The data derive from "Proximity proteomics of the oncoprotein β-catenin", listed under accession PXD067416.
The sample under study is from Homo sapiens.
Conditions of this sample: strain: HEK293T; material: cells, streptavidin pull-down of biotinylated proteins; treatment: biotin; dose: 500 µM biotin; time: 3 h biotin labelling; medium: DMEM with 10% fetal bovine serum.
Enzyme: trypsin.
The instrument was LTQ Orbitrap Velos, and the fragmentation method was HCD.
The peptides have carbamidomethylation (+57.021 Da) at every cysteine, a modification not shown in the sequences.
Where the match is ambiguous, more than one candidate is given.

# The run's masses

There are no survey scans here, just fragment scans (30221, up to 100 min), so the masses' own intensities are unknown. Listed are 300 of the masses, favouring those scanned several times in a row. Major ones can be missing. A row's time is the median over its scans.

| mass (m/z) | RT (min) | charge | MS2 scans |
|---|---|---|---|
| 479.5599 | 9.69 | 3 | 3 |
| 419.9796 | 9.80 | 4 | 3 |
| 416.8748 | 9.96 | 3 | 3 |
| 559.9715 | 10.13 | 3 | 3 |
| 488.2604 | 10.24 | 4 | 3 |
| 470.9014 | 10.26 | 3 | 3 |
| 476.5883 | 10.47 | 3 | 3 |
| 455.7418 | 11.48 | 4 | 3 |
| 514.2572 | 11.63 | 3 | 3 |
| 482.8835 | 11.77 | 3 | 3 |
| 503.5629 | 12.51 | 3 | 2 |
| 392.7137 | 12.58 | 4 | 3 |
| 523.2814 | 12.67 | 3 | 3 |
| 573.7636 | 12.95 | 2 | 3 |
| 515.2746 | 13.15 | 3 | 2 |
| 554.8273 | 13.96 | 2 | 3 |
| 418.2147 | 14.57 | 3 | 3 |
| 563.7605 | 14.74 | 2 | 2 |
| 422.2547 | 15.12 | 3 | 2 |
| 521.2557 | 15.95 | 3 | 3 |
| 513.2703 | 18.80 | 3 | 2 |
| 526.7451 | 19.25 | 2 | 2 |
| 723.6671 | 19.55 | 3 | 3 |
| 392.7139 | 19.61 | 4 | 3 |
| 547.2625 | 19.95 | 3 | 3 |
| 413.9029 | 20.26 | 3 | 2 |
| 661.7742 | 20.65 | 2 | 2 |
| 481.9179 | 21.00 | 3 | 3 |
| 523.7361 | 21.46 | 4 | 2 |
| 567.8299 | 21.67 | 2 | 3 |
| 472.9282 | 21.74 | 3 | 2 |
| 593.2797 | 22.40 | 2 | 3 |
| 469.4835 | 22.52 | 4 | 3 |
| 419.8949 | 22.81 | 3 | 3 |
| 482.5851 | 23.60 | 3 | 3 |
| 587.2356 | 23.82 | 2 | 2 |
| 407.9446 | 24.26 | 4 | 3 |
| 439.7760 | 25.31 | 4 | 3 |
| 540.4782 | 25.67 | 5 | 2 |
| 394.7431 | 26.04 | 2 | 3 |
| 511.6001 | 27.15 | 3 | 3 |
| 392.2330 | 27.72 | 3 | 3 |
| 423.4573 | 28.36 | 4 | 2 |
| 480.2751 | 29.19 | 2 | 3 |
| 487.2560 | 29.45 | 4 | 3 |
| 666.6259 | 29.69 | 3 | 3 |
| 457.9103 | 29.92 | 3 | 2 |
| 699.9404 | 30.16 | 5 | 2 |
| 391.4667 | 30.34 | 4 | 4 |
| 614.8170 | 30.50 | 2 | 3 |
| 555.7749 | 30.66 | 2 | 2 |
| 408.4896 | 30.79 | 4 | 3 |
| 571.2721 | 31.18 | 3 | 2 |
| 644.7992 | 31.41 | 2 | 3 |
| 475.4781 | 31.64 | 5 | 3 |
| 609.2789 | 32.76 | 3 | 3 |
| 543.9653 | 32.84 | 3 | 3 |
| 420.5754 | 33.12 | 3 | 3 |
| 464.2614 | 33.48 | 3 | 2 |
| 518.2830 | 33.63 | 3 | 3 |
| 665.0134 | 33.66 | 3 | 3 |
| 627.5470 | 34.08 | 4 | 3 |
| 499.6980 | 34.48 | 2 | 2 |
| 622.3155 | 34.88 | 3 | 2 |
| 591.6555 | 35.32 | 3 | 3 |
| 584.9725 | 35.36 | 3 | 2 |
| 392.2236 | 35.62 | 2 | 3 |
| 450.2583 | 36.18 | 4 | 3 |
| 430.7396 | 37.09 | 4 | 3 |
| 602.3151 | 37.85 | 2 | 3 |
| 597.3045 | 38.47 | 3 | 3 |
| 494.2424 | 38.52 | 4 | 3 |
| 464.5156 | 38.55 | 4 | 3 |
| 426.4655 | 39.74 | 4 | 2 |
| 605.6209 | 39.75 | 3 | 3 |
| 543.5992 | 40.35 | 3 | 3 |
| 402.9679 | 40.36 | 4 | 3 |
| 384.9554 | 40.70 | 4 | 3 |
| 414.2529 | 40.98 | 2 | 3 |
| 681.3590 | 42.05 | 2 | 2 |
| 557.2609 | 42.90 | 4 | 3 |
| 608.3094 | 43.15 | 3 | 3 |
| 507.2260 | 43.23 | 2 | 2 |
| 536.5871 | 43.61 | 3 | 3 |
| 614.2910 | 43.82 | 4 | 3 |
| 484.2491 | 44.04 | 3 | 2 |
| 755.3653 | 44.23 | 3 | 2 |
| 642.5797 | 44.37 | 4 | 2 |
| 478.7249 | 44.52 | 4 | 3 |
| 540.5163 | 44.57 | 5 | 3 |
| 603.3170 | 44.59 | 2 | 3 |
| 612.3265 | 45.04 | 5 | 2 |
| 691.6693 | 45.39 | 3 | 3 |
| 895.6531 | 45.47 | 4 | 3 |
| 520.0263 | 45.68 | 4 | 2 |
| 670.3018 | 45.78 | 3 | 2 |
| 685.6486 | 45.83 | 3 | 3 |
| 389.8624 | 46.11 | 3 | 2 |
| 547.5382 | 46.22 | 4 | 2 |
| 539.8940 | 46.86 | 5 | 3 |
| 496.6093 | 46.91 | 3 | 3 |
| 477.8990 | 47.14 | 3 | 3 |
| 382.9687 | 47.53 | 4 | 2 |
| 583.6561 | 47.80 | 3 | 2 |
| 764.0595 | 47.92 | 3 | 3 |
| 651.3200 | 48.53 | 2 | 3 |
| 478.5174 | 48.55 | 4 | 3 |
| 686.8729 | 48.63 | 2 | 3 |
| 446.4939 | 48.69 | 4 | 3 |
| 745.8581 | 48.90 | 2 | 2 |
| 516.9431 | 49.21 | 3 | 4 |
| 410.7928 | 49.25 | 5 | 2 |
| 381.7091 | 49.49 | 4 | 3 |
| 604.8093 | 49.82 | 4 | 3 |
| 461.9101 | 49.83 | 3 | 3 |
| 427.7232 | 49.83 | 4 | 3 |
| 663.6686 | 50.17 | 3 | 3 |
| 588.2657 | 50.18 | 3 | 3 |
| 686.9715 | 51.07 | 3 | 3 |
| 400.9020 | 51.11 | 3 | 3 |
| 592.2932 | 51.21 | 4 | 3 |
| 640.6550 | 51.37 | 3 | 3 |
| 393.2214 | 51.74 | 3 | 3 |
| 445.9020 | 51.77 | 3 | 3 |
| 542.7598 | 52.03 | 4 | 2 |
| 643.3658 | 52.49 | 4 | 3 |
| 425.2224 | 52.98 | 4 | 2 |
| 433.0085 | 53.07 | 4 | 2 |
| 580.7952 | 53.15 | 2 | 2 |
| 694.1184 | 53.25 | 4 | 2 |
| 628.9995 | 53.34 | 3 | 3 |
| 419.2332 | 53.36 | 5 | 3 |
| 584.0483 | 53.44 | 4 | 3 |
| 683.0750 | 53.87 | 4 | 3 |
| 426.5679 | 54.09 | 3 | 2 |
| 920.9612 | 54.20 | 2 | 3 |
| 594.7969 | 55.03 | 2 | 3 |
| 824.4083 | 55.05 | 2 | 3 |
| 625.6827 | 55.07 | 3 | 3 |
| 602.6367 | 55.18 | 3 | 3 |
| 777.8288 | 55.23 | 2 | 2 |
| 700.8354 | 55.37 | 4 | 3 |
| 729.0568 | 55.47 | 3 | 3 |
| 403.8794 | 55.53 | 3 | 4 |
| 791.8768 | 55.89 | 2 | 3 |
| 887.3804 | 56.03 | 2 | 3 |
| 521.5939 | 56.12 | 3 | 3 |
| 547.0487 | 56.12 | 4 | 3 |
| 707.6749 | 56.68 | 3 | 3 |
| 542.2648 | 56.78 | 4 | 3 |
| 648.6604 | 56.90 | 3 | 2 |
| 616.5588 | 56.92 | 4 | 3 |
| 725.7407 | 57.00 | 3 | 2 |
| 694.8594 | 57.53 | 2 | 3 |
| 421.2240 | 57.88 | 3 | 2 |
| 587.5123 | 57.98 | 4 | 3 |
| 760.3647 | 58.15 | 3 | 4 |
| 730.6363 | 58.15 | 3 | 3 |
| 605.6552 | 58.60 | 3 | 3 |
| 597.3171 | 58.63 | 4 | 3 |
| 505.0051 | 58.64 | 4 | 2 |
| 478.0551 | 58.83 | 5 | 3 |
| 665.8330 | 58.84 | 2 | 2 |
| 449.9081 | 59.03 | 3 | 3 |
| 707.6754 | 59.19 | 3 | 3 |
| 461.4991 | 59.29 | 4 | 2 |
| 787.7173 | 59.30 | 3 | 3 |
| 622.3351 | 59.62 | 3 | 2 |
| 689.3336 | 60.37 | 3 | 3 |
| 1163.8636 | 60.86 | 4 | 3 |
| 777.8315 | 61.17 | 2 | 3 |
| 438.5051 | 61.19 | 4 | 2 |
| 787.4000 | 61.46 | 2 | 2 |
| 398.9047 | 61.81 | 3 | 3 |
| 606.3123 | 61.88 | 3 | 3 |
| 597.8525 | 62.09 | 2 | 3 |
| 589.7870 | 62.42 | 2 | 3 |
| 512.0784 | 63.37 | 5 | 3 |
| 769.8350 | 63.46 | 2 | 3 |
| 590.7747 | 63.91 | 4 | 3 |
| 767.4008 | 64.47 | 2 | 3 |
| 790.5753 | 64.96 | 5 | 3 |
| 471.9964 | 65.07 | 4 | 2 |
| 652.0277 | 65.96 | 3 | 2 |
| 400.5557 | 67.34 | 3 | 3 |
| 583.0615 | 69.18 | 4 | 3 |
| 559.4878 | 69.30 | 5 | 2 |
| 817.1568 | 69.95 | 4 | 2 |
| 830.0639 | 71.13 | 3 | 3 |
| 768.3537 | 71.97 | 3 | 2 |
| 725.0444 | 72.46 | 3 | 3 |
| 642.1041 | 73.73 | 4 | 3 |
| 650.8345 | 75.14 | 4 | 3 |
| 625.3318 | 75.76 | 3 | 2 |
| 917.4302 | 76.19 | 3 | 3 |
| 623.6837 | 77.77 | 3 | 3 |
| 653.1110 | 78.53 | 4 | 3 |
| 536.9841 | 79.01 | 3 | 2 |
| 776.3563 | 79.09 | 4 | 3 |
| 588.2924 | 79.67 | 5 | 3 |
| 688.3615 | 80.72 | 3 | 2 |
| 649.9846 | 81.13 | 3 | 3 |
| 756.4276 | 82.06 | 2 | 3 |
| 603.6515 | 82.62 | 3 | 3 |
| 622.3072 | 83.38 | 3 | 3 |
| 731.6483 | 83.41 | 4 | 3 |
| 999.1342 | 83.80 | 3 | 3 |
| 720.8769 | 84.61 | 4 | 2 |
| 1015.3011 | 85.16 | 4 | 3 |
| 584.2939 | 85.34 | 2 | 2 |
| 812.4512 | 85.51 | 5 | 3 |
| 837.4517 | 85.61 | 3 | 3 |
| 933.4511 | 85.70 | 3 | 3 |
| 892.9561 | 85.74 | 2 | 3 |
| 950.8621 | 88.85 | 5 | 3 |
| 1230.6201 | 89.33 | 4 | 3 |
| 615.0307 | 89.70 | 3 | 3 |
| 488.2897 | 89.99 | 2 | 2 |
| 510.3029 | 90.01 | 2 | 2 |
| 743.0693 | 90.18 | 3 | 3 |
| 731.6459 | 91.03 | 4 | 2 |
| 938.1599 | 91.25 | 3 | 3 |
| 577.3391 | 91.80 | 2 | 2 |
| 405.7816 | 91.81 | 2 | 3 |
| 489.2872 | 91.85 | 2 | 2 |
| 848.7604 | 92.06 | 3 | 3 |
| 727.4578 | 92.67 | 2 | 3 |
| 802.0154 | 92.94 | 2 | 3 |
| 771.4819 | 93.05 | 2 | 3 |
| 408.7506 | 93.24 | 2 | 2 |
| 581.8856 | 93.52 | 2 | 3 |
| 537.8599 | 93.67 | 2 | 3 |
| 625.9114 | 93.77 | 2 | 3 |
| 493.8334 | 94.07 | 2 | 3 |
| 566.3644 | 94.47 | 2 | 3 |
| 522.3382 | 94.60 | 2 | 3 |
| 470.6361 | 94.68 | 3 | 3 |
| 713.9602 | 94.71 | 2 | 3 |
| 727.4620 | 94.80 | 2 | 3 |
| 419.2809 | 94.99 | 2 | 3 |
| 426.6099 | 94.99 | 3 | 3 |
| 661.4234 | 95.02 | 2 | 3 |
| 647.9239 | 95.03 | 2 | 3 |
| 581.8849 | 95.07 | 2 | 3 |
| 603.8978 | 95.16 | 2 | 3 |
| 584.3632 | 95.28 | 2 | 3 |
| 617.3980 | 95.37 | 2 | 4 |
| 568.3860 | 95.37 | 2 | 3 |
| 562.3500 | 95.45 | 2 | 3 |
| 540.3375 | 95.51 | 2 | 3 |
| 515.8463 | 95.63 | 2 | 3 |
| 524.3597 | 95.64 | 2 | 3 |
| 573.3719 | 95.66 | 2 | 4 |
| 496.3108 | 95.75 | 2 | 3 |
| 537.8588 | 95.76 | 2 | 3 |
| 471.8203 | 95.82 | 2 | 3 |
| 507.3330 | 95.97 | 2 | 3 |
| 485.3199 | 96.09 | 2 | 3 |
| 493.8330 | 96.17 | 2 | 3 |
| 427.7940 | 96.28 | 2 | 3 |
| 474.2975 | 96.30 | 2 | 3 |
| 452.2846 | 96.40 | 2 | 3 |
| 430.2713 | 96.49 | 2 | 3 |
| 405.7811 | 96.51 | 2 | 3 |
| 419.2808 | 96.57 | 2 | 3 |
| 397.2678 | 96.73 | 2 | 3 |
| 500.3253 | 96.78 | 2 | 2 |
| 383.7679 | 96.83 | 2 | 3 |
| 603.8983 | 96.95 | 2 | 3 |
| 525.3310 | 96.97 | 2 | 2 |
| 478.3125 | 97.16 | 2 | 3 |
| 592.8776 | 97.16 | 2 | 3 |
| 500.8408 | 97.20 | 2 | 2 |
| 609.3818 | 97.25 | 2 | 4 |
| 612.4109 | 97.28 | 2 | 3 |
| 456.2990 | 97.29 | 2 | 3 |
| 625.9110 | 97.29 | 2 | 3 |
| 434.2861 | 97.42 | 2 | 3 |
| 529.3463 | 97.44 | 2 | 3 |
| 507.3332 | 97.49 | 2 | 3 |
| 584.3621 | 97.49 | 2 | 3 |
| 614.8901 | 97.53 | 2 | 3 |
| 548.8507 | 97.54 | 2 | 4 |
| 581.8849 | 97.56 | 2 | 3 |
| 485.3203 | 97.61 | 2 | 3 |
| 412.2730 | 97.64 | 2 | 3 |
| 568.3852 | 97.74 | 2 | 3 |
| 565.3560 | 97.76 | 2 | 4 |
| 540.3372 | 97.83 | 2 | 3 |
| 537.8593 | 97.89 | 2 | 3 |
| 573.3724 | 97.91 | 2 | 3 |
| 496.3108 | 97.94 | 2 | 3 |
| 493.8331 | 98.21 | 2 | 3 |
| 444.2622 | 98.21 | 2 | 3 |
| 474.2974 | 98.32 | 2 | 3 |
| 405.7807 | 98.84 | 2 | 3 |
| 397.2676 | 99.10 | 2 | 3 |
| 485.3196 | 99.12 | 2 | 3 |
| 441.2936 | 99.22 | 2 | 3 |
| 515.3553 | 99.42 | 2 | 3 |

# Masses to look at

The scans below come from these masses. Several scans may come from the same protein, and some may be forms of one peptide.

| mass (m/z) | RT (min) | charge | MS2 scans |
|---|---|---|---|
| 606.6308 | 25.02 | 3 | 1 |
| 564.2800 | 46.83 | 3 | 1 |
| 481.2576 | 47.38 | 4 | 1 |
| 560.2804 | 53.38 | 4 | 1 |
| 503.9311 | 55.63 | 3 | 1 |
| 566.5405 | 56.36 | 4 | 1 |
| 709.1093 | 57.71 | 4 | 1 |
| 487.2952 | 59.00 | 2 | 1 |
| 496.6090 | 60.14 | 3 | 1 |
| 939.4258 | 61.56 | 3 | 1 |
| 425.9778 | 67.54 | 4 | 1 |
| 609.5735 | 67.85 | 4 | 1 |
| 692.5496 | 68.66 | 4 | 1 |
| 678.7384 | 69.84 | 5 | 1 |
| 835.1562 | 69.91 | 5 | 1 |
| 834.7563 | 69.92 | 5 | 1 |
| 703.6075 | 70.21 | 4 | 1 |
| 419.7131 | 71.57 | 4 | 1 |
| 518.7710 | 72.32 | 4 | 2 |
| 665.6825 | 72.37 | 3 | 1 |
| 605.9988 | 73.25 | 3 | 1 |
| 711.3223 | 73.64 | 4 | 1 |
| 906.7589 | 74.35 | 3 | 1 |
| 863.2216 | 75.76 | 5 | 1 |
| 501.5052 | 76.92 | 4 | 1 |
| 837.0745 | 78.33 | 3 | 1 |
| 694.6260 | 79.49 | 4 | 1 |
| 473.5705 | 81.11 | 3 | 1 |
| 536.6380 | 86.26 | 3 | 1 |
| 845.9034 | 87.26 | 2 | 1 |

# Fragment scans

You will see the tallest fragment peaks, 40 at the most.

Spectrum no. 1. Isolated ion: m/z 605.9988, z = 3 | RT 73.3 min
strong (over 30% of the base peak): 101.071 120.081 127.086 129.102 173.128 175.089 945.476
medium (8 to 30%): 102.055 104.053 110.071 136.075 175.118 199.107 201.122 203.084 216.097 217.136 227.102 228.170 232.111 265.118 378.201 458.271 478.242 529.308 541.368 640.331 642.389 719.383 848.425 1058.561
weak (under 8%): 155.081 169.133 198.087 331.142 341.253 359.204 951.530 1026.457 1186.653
First choice: AMQSLVKIPEIQATMR
Confidence: firm
From: Charged multivesicular body protein 3 (CHMP3, Q9Y3E7)
Assigned peaks:
- Q immonium, 101.071
- E immonium, 102.055
- M immonium, 104.053
- a(2), 175.089
- y(1), 175.118
- b(2), 203.084
- b(3), 331.142
- int(LVK), 341.253
- y(4), 478.242
- int(PEIQAT), 640.331
- y(6), 719.383
- y(7), 848.425
- y(8), 945.476
- b(9)-NH3, 951.530
- y(9), 1058.561
- y(10), 1186.653

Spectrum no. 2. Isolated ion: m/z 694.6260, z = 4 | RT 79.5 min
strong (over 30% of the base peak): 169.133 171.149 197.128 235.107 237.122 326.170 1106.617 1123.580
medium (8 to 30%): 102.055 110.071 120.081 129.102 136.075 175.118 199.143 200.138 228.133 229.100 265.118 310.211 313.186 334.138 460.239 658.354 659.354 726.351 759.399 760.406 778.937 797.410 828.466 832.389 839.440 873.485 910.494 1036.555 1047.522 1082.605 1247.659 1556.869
First choice: DFPVESVKLTEVPVEPVLTVHPESK
Confidence: tentative
From: Pinin (PNN, Q9H307), if the peptide is right
Assigned peaks:
- E immonium, 102.055
- H immonium, 110.071
- F immonium, 120.081
- y(1)-H2O, 129.102
- a(2), 235.107
- int(PVL), 310.211
- int(PVE), 326.170
- y(4), 460.239
- y(12)-NH3++, 659.354
- y(7), 797.410
- y(8), 910.494
- y(10), 1106.617

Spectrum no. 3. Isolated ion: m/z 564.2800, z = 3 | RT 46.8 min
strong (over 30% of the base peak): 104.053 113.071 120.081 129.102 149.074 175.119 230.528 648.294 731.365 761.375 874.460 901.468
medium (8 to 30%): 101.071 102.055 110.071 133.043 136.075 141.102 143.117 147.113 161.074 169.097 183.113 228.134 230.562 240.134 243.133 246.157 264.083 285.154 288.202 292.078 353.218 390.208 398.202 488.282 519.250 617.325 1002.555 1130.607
First choice: MCPATQKLIEESQR
Confidence: firm
From: Pinin (PNN, Q9H307)
Assigned peaks:
- Q immonium, 101.071
- E immonium, 102.055
- M immonium, 104.053
- C(cam) immonium, 133.043
- y(1), 175.119
- a(2), 264.083
- b(2), 292.078
- y(3), 390.208
- int(PATQ), 398.202
- y(4), 519.250
- y(5), 648.294
- y(6), 761.375
- y(7), 874.460
- y(8), 1002.555
- y(9), 1130.607

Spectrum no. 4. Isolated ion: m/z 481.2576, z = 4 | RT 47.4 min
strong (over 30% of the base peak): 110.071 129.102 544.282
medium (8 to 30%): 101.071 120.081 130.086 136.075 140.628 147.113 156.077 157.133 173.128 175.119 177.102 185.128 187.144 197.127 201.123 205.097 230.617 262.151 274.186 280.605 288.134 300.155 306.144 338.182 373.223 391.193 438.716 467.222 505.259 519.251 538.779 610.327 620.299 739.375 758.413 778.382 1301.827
First choice: SIHEIPRQDILTQESR
Confidence: firm
From: Nuclear receptor corepressor 1 (NCOR1, O75376)
Assigned peaks:
- Q immonium, 101.071
- H immonium, 110.071
- a(2), 173.128
- y(1), 175.119
- b(2), 201.123
- y(2), 262.151
- b(3), 338.182
- y(3), 391.193
- b(4), 467.222
- y(4), 519.251
- b(9)++, 538.779
- int(PRQDI), 610.327
- y(5), 620.299

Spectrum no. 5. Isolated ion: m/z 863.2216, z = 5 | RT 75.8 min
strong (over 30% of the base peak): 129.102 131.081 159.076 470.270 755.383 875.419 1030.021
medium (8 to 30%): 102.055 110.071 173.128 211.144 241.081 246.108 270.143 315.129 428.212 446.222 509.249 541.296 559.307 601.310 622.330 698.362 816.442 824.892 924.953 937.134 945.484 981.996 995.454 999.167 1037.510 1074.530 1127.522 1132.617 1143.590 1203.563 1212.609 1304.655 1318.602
First choice: TGSSLLKEEEEDGQEGSIHNLPLVTSQRPFYDGPMPTPR
Confidence: firm
From: WD repeat and HMG-box DNA-binding protein 1 (WDHD1, O75717)
Assigned peaks:
- E immonium, 102.055
- H immonium, 110.071
- a(2), 131.081
- b(2), 159.076
- int(LP), 211.144
- b(3), 246.108
- b(4)-H2O, 315.129
- b(5)-H2O, 428.212
- b(5), 446.222
- y(4), 470.270
- b(6)-H2O, 541.296
- b(6), 559.307
- y(5), 601.310
- y(6), 698.362
- y(7), 755.383
- b(8), 816.442
- y(14)++, 824.892
- y(15)++, 875.419
- y(16)++, 924.953
- y(25)+++, 937.134
- b(9), 945.484
- y(18)++, 1030.021
- b(10), 1074.530
- b(21)++, 1127.522
- y(20)++, 1143.590
- b(11), 1203.563
- b(12), 1318.602

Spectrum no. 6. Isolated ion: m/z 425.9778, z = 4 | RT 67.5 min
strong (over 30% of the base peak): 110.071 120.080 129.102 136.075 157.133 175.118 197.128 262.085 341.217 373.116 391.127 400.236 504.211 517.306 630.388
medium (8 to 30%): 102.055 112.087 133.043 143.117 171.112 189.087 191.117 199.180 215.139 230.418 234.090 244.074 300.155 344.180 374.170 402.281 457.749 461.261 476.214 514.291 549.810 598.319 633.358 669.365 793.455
First choice: CTEIVAIDALHFRR
Confidence: firm
From: Poly(ADP-ribose) glycohydrolase (PARG, Q86W56)
Assigned peaks:
- E immonium, 102.055
- H immonium, 110.071
- R-NH3 immonium, 112.087
- F immonium, 120.080
- a(1), 133.043
- int(VA-CO), 143.117
- int(VA), 171.112
- y(1), 175.118
- a(2), 234.090
- b(2)-H2O, 244.074
- b(2), 262.085
- int(AID), 300.155
- int(TEI), 344.180
- b(3)-H2O, 373.116
- b(3), 391.127
- y(6)++, 400.236
- y(7)++, 457.749
- y(3)-NH3, 461.261
- a(4), 476.214
- b(4), 504.211
- y(8)++, 514.291
- y(9)++, 549.810
- y(4)-NH3, 598.319

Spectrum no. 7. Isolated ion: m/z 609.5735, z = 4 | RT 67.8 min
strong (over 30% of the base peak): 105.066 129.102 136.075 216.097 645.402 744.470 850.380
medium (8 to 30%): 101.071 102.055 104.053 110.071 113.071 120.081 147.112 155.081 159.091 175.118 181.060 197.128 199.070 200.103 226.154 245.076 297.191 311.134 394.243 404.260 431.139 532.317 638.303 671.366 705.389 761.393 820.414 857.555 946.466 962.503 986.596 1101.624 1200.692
First choice: SQPKAPPVDDAEVDELVLQTKR
Confidence: firm
From: Tyrosine-protein kinase BAZ1B (BAZ1B, Q9UIG0)
Assigned peaks:
- Q immonium, 101.071
- E immonium, 102.055
- y(1), 175.118
- b(2)-NH3, 199.070
- b(2), 216.097
- int(PKA), 297.191
- int(PKAP), 394.243
- y(3), 404.260
- int(DDAE), 431.139
- y(4), 532.317
- y(5), 645.402
- y(6), 744.470
- y(7), 857.555
- y(17)++, 962.503
- y(8), 986.596
- y(9), 1101.624
- y(10), 1200.692

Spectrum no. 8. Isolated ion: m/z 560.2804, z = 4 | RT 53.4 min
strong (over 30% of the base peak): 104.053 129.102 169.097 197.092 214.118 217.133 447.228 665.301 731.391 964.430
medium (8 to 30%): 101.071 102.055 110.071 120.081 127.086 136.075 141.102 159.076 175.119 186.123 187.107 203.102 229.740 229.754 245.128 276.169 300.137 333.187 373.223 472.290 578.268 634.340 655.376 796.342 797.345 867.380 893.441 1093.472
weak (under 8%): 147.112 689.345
First choice: VNPFKVSASSKEPAMSMNSAR
Confidence: firm
From: WD repeat and HMG-box DNA-binding protein 1 (WDHD1, O75717)
Assigned peaks:
- E immonium, 102.055
- M immonium, 104.053
- F immonium, 120.081
- int(PA-CO), 141.102
- int(SA), 159.076
- int(PA), 169.097
- y(1), 175.119
- a(2), 186.123
- int(VS), 187.107
- b(2)-NH3, 197.092
- b(2), 214.118
- int(PF-CO), 217.133
- int(PF), 245.128
- int(FK), 276.169
- int(PAM), 300.137
- y(3), 333.187
- int(PFK), 373.223
- y(4), 447.228
- int(PFKV), 472.290
- y(5), 578.268
- y(6), 665.301
- y(7), 796.342
- y(7) M+1, 797.345
- y(8), 867.380
- y(9), 964.430
- y(10), 1093.472

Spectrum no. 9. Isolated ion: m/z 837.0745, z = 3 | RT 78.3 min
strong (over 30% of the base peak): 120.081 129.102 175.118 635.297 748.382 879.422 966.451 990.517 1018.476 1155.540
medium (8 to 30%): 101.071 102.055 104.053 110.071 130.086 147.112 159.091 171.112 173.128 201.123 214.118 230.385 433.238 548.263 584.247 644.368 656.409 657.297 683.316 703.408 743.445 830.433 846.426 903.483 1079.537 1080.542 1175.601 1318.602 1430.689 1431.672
First choice: LKSIMGLEGEDEGAISMLSDNTAK
Confidence: good
From: Sec1 family domain-containing protein 1 (SCFD1, Q8WVM8)
Assigned peaks:
- E immonium, 102.055
- M immonium, 104.053
- y(1)-H2O, 129.102
- y(1)-NH3, 130.086
- y(1), 147.112
- int(GL), 171.112
- y(2)-NH3, 201.123
- y(4), 433.238
- y(5), 548.263
- y(6), 635.297
- b(7), 743.445
- y(7), 748.382
- y(8), 879.422
- y(9), 966.451
- y(10), 1079.537
- y(10) M+1, 1080.542
- b(14), 1430.689

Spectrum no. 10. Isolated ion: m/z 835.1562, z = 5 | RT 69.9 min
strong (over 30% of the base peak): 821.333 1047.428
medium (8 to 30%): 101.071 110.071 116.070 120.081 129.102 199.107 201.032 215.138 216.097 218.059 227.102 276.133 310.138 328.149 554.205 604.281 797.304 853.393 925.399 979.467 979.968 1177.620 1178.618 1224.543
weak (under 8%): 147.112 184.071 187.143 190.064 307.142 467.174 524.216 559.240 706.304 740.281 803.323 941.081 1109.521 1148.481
First choice: GCGQRFDPETNSDDACTYHPGVPVFHDALKGWSCCK picked at isotope +3
Confidence: fair
Other candidates: GCGQRFDPETN(deam)SDDACTYHPGVPVFHDALKGWSCCK picked at isotope +2 (speculative)
The extra dalton could be deamidation or an isotope peak.
From: Cysteine and histidine-rich domain-containing protein 1 (CHORDC1, Q9UHD1)
Assigned peaks, assuming the first:
- Q immonium, 101.071
- H immonium, 110.071
- F immonium, 120.081
- y(1)-H2O, 129.102
- y(1), 147.112
- a(2), 190.064
- int(PE-CO), 199.107
- int(TN), 216.097
- b(2), 218.059
- int(PE), 227.102
- y(2), 307.142
- int(PET-H2O), 310.138
- int(PET), 328.149
- y(3), 467.174
- b(9)++, 524.216
- y(4), 554.205
- b(5), 559.240
- b(6), 706.304
- y(5), 740.281
- y(6), 797.304
- b(7)-H2O, 803.323
- b(7), 821.333
- y(7), 925.399
- y(17)++, 979.467
- y(17)++ M+1, 979.968
- b(9), 1047.428
- y(9), 1109.521
- b(10), 1148.481
- y(10), 1224.543

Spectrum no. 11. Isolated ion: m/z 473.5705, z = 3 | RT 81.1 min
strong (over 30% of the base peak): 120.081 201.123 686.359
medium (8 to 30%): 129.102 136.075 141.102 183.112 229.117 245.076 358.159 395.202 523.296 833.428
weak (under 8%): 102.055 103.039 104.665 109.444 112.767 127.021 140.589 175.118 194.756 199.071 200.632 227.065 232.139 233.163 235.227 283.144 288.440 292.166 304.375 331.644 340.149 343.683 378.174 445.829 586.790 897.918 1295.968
First choice: DLEDLFYKYGR
Confidence: firm
From: Serine/arginine-rich splicing factor 9 (SRSF9, Q13242)
Assigned peaks:
- E immonium, 102.055
- F immonium, 120.081
- Y immonium, 136.075
- y(1), 175.118
- a(2), 201.123
- int(ED-H2O), 227.065
- b(2), 229.117
- y(2), 232.139
- int(ED), 245.076
- int(YK), 292.166
- b(3)-H2O, 340.149
- y(5)++, 343.683
- b(3), 358.159
- y(3)-NH3, 378.174
- y(3), 395.202
- y(4), 523.296
- y(9)-H2O++, 586.790
- y(5), 686.359
- y(6), 833.428

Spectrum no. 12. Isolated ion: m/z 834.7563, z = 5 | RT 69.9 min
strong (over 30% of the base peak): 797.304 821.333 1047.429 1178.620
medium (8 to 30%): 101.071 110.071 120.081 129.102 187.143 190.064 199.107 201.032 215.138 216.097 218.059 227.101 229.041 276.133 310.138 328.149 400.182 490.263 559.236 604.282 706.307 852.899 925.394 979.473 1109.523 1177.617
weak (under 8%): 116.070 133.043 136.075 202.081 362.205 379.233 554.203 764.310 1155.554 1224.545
First choice: GCGQRFDPETNSDDACTYHPGVPVFHDALKGWSCCK picked at isotope +1
Confidence: fair
Other candidates: GCGQRFDPETN(deam)SDDACTYHPGVPVFHDALKGWSCCK (speculative)
The extra dalton could be deamidation or an isotope peak.
From: Cysteine and histidine-rich domain-containing protein 1 (CHORDC1, Q9UHD1)
Assigned peaks, assuming the first:
- Q immonium, 101.071
- H immonium, 110.071
- F immonium, 120.081
- y(1)-H2O, 129.102
- C(cam) immonium, 133.043
- Y immonium, 136.075
- a(2), 190.064
- int(PE-CO), 199.107
- int(NS), 202.081
- int(TN), 216.097
- b(2), 218.059
- int(PE), 227.101
- int(PET-H2O), 310.138
- int(PET), 328.149
- y(4), 554.203
- b(5), 559.236
- b(6), 706.307
- y(6), 797.304
- b(7), 821.333
- y(14)++, 852.899
- y(7), 925.394
- y(17)++, 979.473
- b(9), 1047.429
- y(9), 1109.523
- y(10), 1224.545

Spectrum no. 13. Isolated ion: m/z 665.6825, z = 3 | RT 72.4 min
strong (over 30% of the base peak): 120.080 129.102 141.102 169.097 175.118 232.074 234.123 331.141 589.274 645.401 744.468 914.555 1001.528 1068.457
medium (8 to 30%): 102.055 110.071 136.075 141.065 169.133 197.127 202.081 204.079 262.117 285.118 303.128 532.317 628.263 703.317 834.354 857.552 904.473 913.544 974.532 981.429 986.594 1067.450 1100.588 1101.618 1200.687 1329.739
Relative to scan 7, this peptide measures about 440.24 Da lighter. Recurring here: that scan's y(1), y(4), y(5), y(6), y(7), y(8), y(9) and y(10).
First choice: APPVDDAEVDELVLQTKR
Confidence: firm
From: Tyrosine-protein kinase BAZ1B (BAZ1B, Q9UIG0)
Assigned peaks:
- E immonium, 102.055
- a(2), 141.102
- b(2), 169.097
- y(1), 175.118
- y(4), 532.317
- y(5), 645.401
- y(6), 744.468
- y(7), 857.552
- y(8), 986.594
- y(9), 1101.618
- y(10), 1200.687
- y(11), 1329.739

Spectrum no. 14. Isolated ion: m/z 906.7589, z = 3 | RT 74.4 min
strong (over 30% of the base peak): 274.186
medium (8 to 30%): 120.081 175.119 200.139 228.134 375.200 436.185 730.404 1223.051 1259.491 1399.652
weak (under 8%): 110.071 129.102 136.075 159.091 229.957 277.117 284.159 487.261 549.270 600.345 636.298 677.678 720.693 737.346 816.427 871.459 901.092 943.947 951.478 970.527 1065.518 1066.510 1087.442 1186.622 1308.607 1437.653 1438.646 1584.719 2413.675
First choice: (ac)-SGWADERGGEGDGRIYVGNLPTDVR
Confidence: good
From: Serine/arginine-rich splicing factor 9 (SRSF9, Q13242)
Assigned peaks:
- Y immonium, 136.075
- W immonium, 159.091
- y(1), 175.119
- int(NL-CO), 200.139
- int(NL), 228.134
- y(2), 274.186
- y(13)++, 730.404
- y(15)++, 816.427
- y(8), 871.459
- p-NH3+++, 901.092
- y(9), 970.527
- b(10), 1087.442
- b(23)++, 1223.051
- b(12), 1259.491

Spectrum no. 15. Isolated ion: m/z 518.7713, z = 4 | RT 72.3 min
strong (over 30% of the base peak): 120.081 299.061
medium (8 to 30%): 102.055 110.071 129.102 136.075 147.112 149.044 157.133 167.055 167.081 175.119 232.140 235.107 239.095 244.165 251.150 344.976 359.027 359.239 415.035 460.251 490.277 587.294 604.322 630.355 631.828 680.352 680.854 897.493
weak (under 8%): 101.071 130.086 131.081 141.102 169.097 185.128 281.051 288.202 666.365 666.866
First choice: IHLRDYVIEDDVNMAIR
Confidence: good
From: DNA replication licensing factor MCM2 (MCM2, P49736)
Assigned peaks:
- E immonium, 102.055
- H immonium, 110.071
- Y immonium, 136.075
- y(1), 175.119
- b(2), 251.150
- y(2), 288.202
- y(3), 359.239
- y(4), 490.277
- y(5)-NH3, 587.294
- y(5), 604.322
- b(7), 897.493

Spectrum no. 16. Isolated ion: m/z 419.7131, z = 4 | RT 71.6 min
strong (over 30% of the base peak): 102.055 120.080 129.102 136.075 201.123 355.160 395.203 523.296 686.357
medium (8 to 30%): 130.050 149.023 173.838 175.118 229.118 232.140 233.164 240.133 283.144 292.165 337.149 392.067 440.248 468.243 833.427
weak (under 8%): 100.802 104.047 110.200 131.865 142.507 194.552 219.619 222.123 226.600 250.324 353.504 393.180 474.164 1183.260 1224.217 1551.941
Compared with scan 11, the neutral mass is about 257.13 Da heavier. Shared peaks include scan 11's y(1), y(2), y(3), y(4), y(5) and y(6).
First choice: EKDLEDLFYKYGR
Confidence: firm
From: Serine/arginine-rich splicing factor 9 (SRSF9, Q13242)
Assigned peaks:
- a(1), 102.055
- F immonium, 120.080
- Y immonium, 136.075
- y(1), 175.118
- int(DL-CO), 201.123
- int(DL), 229.118
- y(2), 232.140
- b(2)-H2O, 240.133
- int(YK), 292.165
- b(3)-H2O, 355.160
- y(3), 395.203
- b(4)-H2O, 468.243
- y(4), 523.296
- y(5), 686.357
- y(6), 833.427

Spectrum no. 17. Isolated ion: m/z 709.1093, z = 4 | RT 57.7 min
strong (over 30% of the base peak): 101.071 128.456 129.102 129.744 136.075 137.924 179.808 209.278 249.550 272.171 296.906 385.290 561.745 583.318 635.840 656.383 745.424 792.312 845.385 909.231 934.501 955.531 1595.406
First choice: KKKPDYLPYAEDESVDDLAQQKPR
Confidence: tentative
From: U4/U6.U5 tri-snRNP-associated protein 1 (SART1, O43290), if the peptide is right
Assigned peaks:
- Q immonium, 101.071
- b(2)++, 129.102
- Y immonium, 136.075
- y(2), 272.171
- b(3), 385.290
- y(5), 656.383
- y(8), 955.531

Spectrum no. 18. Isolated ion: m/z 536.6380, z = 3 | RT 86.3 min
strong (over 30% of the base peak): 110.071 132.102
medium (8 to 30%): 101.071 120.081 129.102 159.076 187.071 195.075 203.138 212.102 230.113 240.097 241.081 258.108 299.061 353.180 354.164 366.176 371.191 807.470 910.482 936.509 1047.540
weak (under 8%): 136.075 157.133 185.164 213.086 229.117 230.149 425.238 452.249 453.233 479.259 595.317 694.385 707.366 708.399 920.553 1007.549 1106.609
First choice: QELVTKIDHILDAL
Confidence: good
From: Dolichyl-diphosphooligosaccharide--protein glycosyltransferase subunit 1 (RPN1, P04843)
Assigned peaks:
- a(1), 101.071
- H immonium, 110.071
- y(1), 132.102
- int(DA-CO), 159.076
- int(DA), 187.071
- y(2), 203.138
- int(ID), 229.117
- a(2), 230.113
- int(TK), 230.149
- b(2)-H2O, 240.097
- b(2)-NH3, 241.081
- b(2), 258.108
- b(3)-H2O, 353.180
- b(3)-NH3, 354.164
- int(IDH), 366.176
- b(3), 371.191
- b(4)-H2O, 452.249
- b(4)-NH3, 453.233
- int(IDHI), 479.259
- b(12)-H2O++, 694.385
- b(8)-NH3, 910.482
- b(9)-NH3, 1047.540

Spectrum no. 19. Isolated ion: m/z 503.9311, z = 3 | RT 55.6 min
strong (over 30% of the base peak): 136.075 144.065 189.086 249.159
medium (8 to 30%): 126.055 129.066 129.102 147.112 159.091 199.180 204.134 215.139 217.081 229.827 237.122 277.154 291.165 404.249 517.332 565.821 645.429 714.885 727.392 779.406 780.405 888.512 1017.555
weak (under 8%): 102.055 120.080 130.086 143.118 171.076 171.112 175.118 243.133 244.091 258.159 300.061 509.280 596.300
First choice: DTYIENEKLISGK
Confidence: firm
From: Dolichyl-diphosphooligosaccharide--protein glycosyltransferase subunit 1 (RPN1, P04843)
Assigned peaks:
- E immonium, 102.055
- y(1)-H2O, 129.102
- y(1)-NH3, 130.086
- Y immonium, 136.075
- y(1), 147.112
- a(2), 189.086
- y(2), 204.134
- int(IE-CO), 215.139
- b(2), 217.081
- int(IE), 243.133
- int(EN), 244.091
- int(YI-CO), 249.159
- int(YI), 277.154
- y(3), 291.165
- y(4), 404.249
- y(9)++, 509.280
- y(5), 517.332
- y(10)++, 565.821
- y(6), 645.429
- y(8), 888.512
- y(9), 1017.555

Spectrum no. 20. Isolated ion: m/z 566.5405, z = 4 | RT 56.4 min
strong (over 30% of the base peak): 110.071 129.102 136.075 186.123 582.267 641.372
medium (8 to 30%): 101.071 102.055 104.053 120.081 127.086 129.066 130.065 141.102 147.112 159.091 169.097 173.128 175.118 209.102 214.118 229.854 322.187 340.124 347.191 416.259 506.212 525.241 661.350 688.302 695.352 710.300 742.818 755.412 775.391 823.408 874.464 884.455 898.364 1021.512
First choice: GKSDHYWVVGIHENPQQLR
Confidence: firm
From: WD repeat and HMG-box DNA-binding protein 1 (WDHD1, O75717)
Assigned peaks:
- Q immonium, 101.071
- E immonium, 102.055
- H immonium, 110.071
- Y immonium, 136.075
- W immonium, 159.091
- b(2)-NH3, 169.097
- y(1), 175.118
- b(2), 186.123
- int(SDH), 340.124
- y(3), 416.259
- b(5), 525.241
- y(5), 641.372
- b(6), 688.302
- y(6), 755.412
- y(7), 884.455
- y(8), 1021.512

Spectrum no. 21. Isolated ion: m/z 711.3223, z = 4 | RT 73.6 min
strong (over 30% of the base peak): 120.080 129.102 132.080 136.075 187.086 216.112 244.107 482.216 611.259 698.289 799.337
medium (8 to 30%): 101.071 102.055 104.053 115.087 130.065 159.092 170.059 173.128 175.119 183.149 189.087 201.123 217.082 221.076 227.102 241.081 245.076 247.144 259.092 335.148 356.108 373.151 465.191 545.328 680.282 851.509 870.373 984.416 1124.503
First choice: GWEEDEDPERKGAIVFNATSEFCR
Confidence: good
From: U4/U6.U5 tri-snRNP-associated protein 1 (SART1, O43290)
Assigned peaks:
- E immonium, 102.055
- F immonium, 120.080
- W immonium, 159.092
- y(1), 175.119
- int(TS), 189.087
- a(2), 216.112
- int(SE), 217.082
- int(PE), 227.102
- int(EE-H2O), 241.081
- b(2), 244.107
- int(ED), 245.076
- int(VF), 247.144
- int(EE), 259.092
- y(2), 335.148
- b(3), 373.151
- y(3)-NH3, 465.191
- y(3), 482.216
- y(4), 611.259
- y(5)-H2O, 680.282
- y(5), 698.289
- y(6), 799.337
- y(7), 870.373
- y(8), 984.416

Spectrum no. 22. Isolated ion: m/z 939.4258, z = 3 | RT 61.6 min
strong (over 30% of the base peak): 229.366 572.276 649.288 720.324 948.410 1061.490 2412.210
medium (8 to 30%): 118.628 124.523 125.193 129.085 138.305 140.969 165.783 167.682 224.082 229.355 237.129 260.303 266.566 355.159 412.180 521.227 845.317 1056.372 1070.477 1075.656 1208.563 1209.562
First choice: TNGKGNPGEQSPSPEQFINNAGAGDSSR
Confidence: good
From: Centrosomal protein of 41 kDa (CEP41, Q9BYV8)
Assigned peaks:
- int(PEQ), 355.159
- int(PGEQ), 412.180
- y(5), 521.227
- b(6), 572.276
- y(7), 649.288
- y(8), 720.324
- y(10), 948.410
- y(11), 1061.490
- b(11), 1070.477
- y(12), 1208.563
- y(12) M+1, 1209.562

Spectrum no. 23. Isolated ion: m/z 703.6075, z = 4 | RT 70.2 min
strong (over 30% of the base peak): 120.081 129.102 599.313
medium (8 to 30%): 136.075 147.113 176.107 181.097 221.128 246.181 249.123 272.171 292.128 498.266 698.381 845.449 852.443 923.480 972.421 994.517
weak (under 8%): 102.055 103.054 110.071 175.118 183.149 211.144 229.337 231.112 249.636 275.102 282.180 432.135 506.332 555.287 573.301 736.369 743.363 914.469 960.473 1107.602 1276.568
First choice: FTTNANHVVFN(deam)GDGTKIAAGSSDFLVK
Confidence: tentative
Other candidates: FTTNANHVVFNGDGTKIAAGSSDFLVK picked at isotope +1 (speculative)
The extra dalton could be deamidation or an isotope peak.
From: WD repeat and HMG-box DNA-binding protein 1 (WDHD1, O75717)
Assigned peaks, assuming the first:
- H immonium, 110.071
- F immonium, 120.081
- y(1)-H2O, 129.102
- y(1), 147.113
- a(2), 221.128
- b(2)-H2O, 231.112
- y(2), 246.181
- b(2), 249.123
- y(4), 506.332
- y(8), 852.443
- y(9), 923.480
- y(10), 994.517
- y(11), 1107.602

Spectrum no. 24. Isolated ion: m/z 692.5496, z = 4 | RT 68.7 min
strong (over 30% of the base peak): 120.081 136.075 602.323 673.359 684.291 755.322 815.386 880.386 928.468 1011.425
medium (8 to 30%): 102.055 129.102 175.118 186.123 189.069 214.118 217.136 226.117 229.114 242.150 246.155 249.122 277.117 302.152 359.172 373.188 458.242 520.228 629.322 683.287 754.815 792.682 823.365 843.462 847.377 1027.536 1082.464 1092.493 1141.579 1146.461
First choice: FEDPRDAEDAIYGRNGYDYGQCR
Confidence: good
From: Serine/arginine-rich splicing factor 9 (SRSF9, Q13242)
Assigned peaks:
- E immonium, 102.055
- F immonium, 120.081
- Y immonium, 136.075
- y(1), 175.118
- a(2), 249.122
- b(2), 277.117
- y(4), 520.228
- y(5), 683.287
- int(PRDAED), 684.291
- y(12)++, 754.815
- y(12)++ M+1, 755.322
- y(20)+++, 792.682
- b(10), 1146.461
Probably co-isolated: IMNVIGEPIDER (2+), giving b(3) 359.172, b(4) 458.242, y(5) 629.322, y(7) 815.386, y(8) 928.468, y(9) 1027.536, y(10) 1141.579

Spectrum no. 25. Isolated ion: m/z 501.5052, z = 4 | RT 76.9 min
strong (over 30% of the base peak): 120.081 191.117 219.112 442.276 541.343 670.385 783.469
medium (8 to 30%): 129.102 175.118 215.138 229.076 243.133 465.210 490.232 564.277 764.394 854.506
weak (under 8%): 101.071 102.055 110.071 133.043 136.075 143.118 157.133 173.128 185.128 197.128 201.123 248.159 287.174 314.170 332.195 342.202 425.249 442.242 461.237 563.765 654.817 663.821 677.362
First choice: RRTTDFSDFLSIVGCTK
Confidence: good
From: Cysteine and histidine-rich domain-containing protein 1 (CHORDC1, Q9UHD1)
Assigned peaks:
- F immonium, 120.081
- y(1)-H2O, 129.102
- C(cam) immonium, 133.043
- y(2), 248.159
- y(4), 465.210
- b(8)++, 490.232
- b(9)++, 563.765
- y(5), 564.277
- b(11)-H2O++, 654.817
- b(11)++, 663.821
- y(6), 677.362
- y(7), 764.394
Probably co-isolated: FALEVPGLR (2+), giving y(1) 175.118, b(2) 219.112, b(3) 332.195, y(4) 442.276, b(4) 461.237, y(5) 541.343, y(6) 670.385, y(7) 783.469, y(8) 854.506

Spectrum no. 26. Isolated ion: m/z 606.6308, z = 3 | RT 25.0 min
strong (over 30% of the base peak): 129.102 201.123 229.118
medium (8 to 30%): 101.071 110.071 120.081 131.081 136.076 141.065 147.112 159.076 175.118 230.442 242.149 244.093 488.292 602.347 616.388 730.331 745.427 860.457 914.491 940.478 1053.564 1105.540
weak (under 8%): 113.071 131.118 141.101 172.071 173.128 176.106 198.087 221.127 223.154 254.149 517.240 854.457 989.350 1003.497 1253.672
First choice: DLIQDQNMDEKGKQR
Confidence: firm
From: Pinin (PNN, Q9H307)
Assigned peaks:
- Q immonium, 101.071
- y(1), 175.118
- a(2), 201.123
- b(2), 229.118
- int(IQ), 242.149
- int(QD), 244.093
- y(4), 488.292
- y(5), 616.388
- y(12)-NH3++, 730.331
- y(6), 745.427
- y(7), 860.457
- y(9), 1105.540

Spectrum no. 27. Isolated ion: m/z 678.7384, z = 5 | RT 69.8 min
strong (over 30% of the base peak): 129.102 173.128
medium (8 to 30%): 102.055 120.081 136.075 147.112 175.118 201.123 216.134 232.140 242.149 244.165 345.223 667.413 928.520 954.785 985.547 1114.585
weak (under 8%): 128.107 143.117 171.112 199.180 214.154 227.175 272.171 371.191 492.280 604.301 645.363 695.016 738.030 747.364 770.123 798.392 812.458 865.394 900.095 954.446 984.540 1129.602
First choice: SILSKYDEELEGERPHSFRLEQGGTADGLR
Confidence: good
From: U4/U6.U5 tri-snRNP-associated protein 1 (SART1, O43290)
Assigned peaks:
- E immonium, 102.055
- F immonium, 120.081
- Y immonium, 136.075
- int(GL-CO), 143.117
- int(GL), 171.112
- a(2), 173.128
- y(1), 175.118
- int(IL-CO), 199.180
- b(2), 201.123
- int(SK), 216.134
- int(IL), 227.175
- y(3), 345.223
- int(LEQ), 371.191
- int(LSKY), 492.280
- y(19)+++, 695.016
- y(20)+++, 738.030
- y(24)+++, 900.095
- y(25)+++, 954.446
- y(25)+++ M+1, 954.785

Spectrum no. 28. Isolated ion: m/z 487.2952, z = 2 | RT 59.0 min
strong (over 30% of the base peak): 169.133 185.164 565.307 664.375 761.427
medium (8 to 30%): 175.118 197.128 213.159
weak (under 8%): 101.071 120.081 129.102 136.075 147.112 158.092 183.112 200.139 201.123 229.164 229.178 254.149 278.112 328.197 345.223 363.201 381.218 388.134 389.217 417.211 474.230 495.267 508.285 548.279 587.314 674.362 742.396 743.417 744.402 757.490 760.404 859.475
First choice: LVPVGYGIR
Confidence: firm
From: Elongation factor 1-delta (EEF1D, P29692)
Assigned peaks:
- Y immonium, 136.075
- y(1)-NH3, 158.092
- int(VP-CO), 169.133
- y(1), 175.118
- a(2), 185.164
- int(VP), 197.128
- b(2), 213.159
- int(PVG), 254.149
- int(GYG), 278.112
- y(3)-NH3, 328.197
- y(3), 345.223
- y(7)++, 381.218
- int(PVGY), 417.211
- int(PVGYG), 474.230
- y(4), 508.285
- y(5)-NH3, 548.279
- y(5), 565.307
- int(PVGYGI), 587.314
- y(6), 664.375
- y(7)-NH3, 744.402
- y(7), 761.427

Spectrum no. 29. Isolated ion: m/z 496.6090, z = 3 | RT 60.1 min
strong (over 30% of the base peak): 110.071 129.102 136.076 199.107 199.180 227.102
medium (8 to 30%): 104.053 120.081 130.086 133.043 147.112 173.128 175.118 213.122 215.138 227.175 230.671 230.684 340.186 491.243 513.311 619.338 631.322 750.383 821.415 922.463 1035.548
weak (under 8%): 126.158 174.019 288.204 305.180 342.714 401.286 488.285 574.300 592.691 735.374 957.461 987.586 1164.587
First choice: IIPEITAMKADASK
Confidence: firm
From: DNA topoisomerase 2-beta (TOP2B, Q02880)
Assigned peaks:
- M immonium, 104.053
- y(1)-H2O, 129.102
- y(1)-NH3, 130.086
- y(1), 147.112
- a(2), 199.180
- b(2), 227.175
- y(3), 305.180
- int(IPE), 340.186
- y(5), 491.243
- y(6), 619.338
- y(12)++, 631.322
- y(7), 750.383
- y(8), 821.415
- y(9), 922.463
- y(10), 1035.548
- y(11), 1164.587

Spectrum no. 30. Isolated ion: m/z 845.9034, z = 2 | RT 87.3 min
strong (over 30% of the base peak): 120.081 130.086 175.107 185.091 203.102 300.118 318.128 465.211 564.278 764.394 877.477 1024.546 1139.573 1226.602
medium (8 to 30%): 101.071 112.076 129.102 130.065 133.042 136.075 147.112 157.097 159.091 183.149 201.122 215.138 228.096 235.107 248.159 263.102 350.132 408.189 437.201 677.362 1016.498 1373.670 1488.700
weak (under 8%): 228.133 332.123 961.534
Against scan 25, the neutral mass is about 312.20 Da lighter. Recurring here: that scan's y(2), y(4), y(5), y(6) and y(7).
First choice: TTDFSDFLSIVGCTK
Confidence: firm
From: Cysteine and histidine-rich domain-containing protein 1 (CHORDC1, Q9UHD1)
Assigned peaks:
- F immonium, 120.081
- y(1)-H2O, 129.102
- y(1)-NH3, 130.086
- C(cam) immonium, 133.042
- y(1), 147.112
- int(VG), 157.097
- a(2), 175.107
- b(2)-H2O, 185.091
- int(LS), 201.122
- b(2), 203.102
- int(FS), 235.107
- y(2), 248.159
- int(DF), 263.102
- b(3)-H2O, 300.118
- b(3), 318.128
- int(DFS-H2O), 332.123
- int(DFS), 350.132
- y(3), 408.189
- y(4), 465.211
- y(5), 564.278
- y(6), 677.362
- y(7), 764.394
- y(8), 877.477
- y(9), 1024.546
- y(10), 1139.573
- y(12), 1373.670
- y(13), 1488.700

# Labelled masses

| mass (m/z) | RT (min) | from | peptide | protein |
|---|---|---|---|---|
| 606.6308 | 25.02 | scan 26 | DLIQDQNMDEKGKQR | PNN |
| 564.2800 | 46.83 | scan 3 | MCPATQKLIEESQR | PNN |
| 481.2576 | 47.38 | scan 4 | SIHEIPRQDILTQESR | NCOR1 |
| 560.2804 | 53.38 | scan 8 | VNPFKVSASSKEPAMSMNSAR | WDHD1 |
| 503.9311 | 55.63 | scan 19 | DTYIENEKLISGK | RPN1 |
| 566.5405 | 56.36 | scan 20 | GKSDHYWVVGIHENPQQLR | WDHD1 |
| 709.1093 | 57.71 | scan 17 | KKKPDYLPYAEDESVDDLAQQKPR (uncertain) | SART1, if the peptide is right |
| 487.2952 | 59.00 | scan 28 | LVPVGYGIR | EEF1D |
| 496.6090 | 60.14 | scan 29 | IIPEITAMKADASK | TOP2B |
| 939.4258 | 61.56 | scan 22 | TNGKGNPGEQSPSPEQFINNAGAGDSSR | CEP41 |
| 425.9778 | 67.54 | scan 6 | CTEIVAIDALHFRR | PARG |
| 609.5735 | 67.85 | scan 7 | SQPKAPPVDDAEVDELVLQTKR | BAZ1B |
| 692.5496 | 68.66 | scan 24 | FEDPRDAEDAIYGRNGYDYGQCR | SRSF9 |
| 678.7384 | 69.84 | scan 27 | SILSKYDEELEGERPHSFRLEQGGTADGLR | SART1 |
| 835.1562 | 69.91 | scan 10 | GCGQRFDPETNSDDACTYHPGVPVFHDALKGWSCCK picked at isotope +3 (uncertain) | CHORDC1 |
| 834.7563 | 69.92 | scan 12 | GCGQRFDPETNSDDACTYHPGVPVFHDALKGWSCCK picked at isotope +1 (uncertain) | CHORDC1 |
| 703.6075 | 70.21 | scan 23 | FTTNANHVVFN(deam)GDGTKIAAGSSDFLVK (uncertain) | WDHD1 |
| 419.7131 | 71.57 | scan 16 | EKDLEDLFYKYGR | SRSF9 |
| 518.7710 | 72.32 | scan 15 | IHLRDYVIEDDVNMAIR | MCM2 |
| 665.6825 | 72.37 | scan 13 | APPVDDAEVDELVLQTKR | BAZ1B |
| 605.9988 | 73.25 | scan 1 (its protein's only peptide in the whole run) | AMQSLVKIPEIQATMR | CHMP3 (rests on one peptide) |
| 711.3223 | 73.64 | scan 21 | GWEEDEDPERKGAIVFNATSEFCR | SART1 |
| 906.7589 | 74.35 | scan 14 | (ac)-SGWADERGGEGDGRIYVGNLPTDVR | SRSF9 |
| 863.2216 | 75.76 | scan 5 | TGSSLLKEEEEDGQEGSIHNLPLVTSQRPFYDGPMPTPR | WDHD1 |
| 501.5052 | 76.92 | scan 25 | RRTTDFSDFLSIVGCTK | CHORDC1 |
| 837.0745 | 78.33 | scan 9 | LKSIMGLEGEDEGAISMLSDNTAK | SCFD1 |
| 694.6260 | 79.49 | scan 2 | DFPVESVKLTEVPVEPVLTVHPESK (uncertain) | PNN, if the peptide is right |
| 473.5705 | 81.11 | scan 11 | DLEDLFYKYGR | SRSF9 |
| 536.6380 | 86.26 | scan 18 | QELVTKIDHILDAL | RPN1 |
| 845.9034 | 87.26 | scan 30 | TTDFSDFLSIVGCTK | CHORDC1 |

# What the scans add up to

- Scans 3 and 26: 2 peptides of Pinin (PNN, Q9H307). These scans cover residues 127-141 and 248-261 of its 717 residues. Scan 2 may belong here too.
- Scans 5, 8, 20 and 23: 4 peptides of WD repeat and HMG-box DNA-binding protein 1 (WDHD1, O75717). These scans cover residues 93-119, 391-429, 670-688 and 911-931 of its 1129 residues.
- Scans 7 and 13: 2 peptides of Tyrosine-protein kinase BAZ1B (BAZ1B, Q9UIG0). These scans cover residues 1315-1336 of its 1483 residues.
- Scans 10, 12, 25 and 30: 3 peptides of Cysteine and histidine-rich domain-containing protein 1 (CHORDC1, Q9UHD1). These scans cover residues 9-61 of its 332 residues.
- Scans 11, 14, 16 and 24: 4 peptides of Serine/arginine-rich splicing factor 9 (SRSF9, Q13242). These scans cover residues 2-39 and 59-81 of its 221 residues.
- Scans 18 and 19: 2 peptides of Dolichyl-diphosphooligosaccharide--protein glycosyltransferase subunit 1 (RPN1, P04843). These scans cover residues 580-592 and 594-607 of its 607 residues.
- Scans 21 and 27: 2 peptides of U4/U6.U5 tri-snRNP-associated protein 1 (SART1, O43290). These scans cover residues 332-361 and 538-561 of its 800 residues. Scan 17 may belong here too.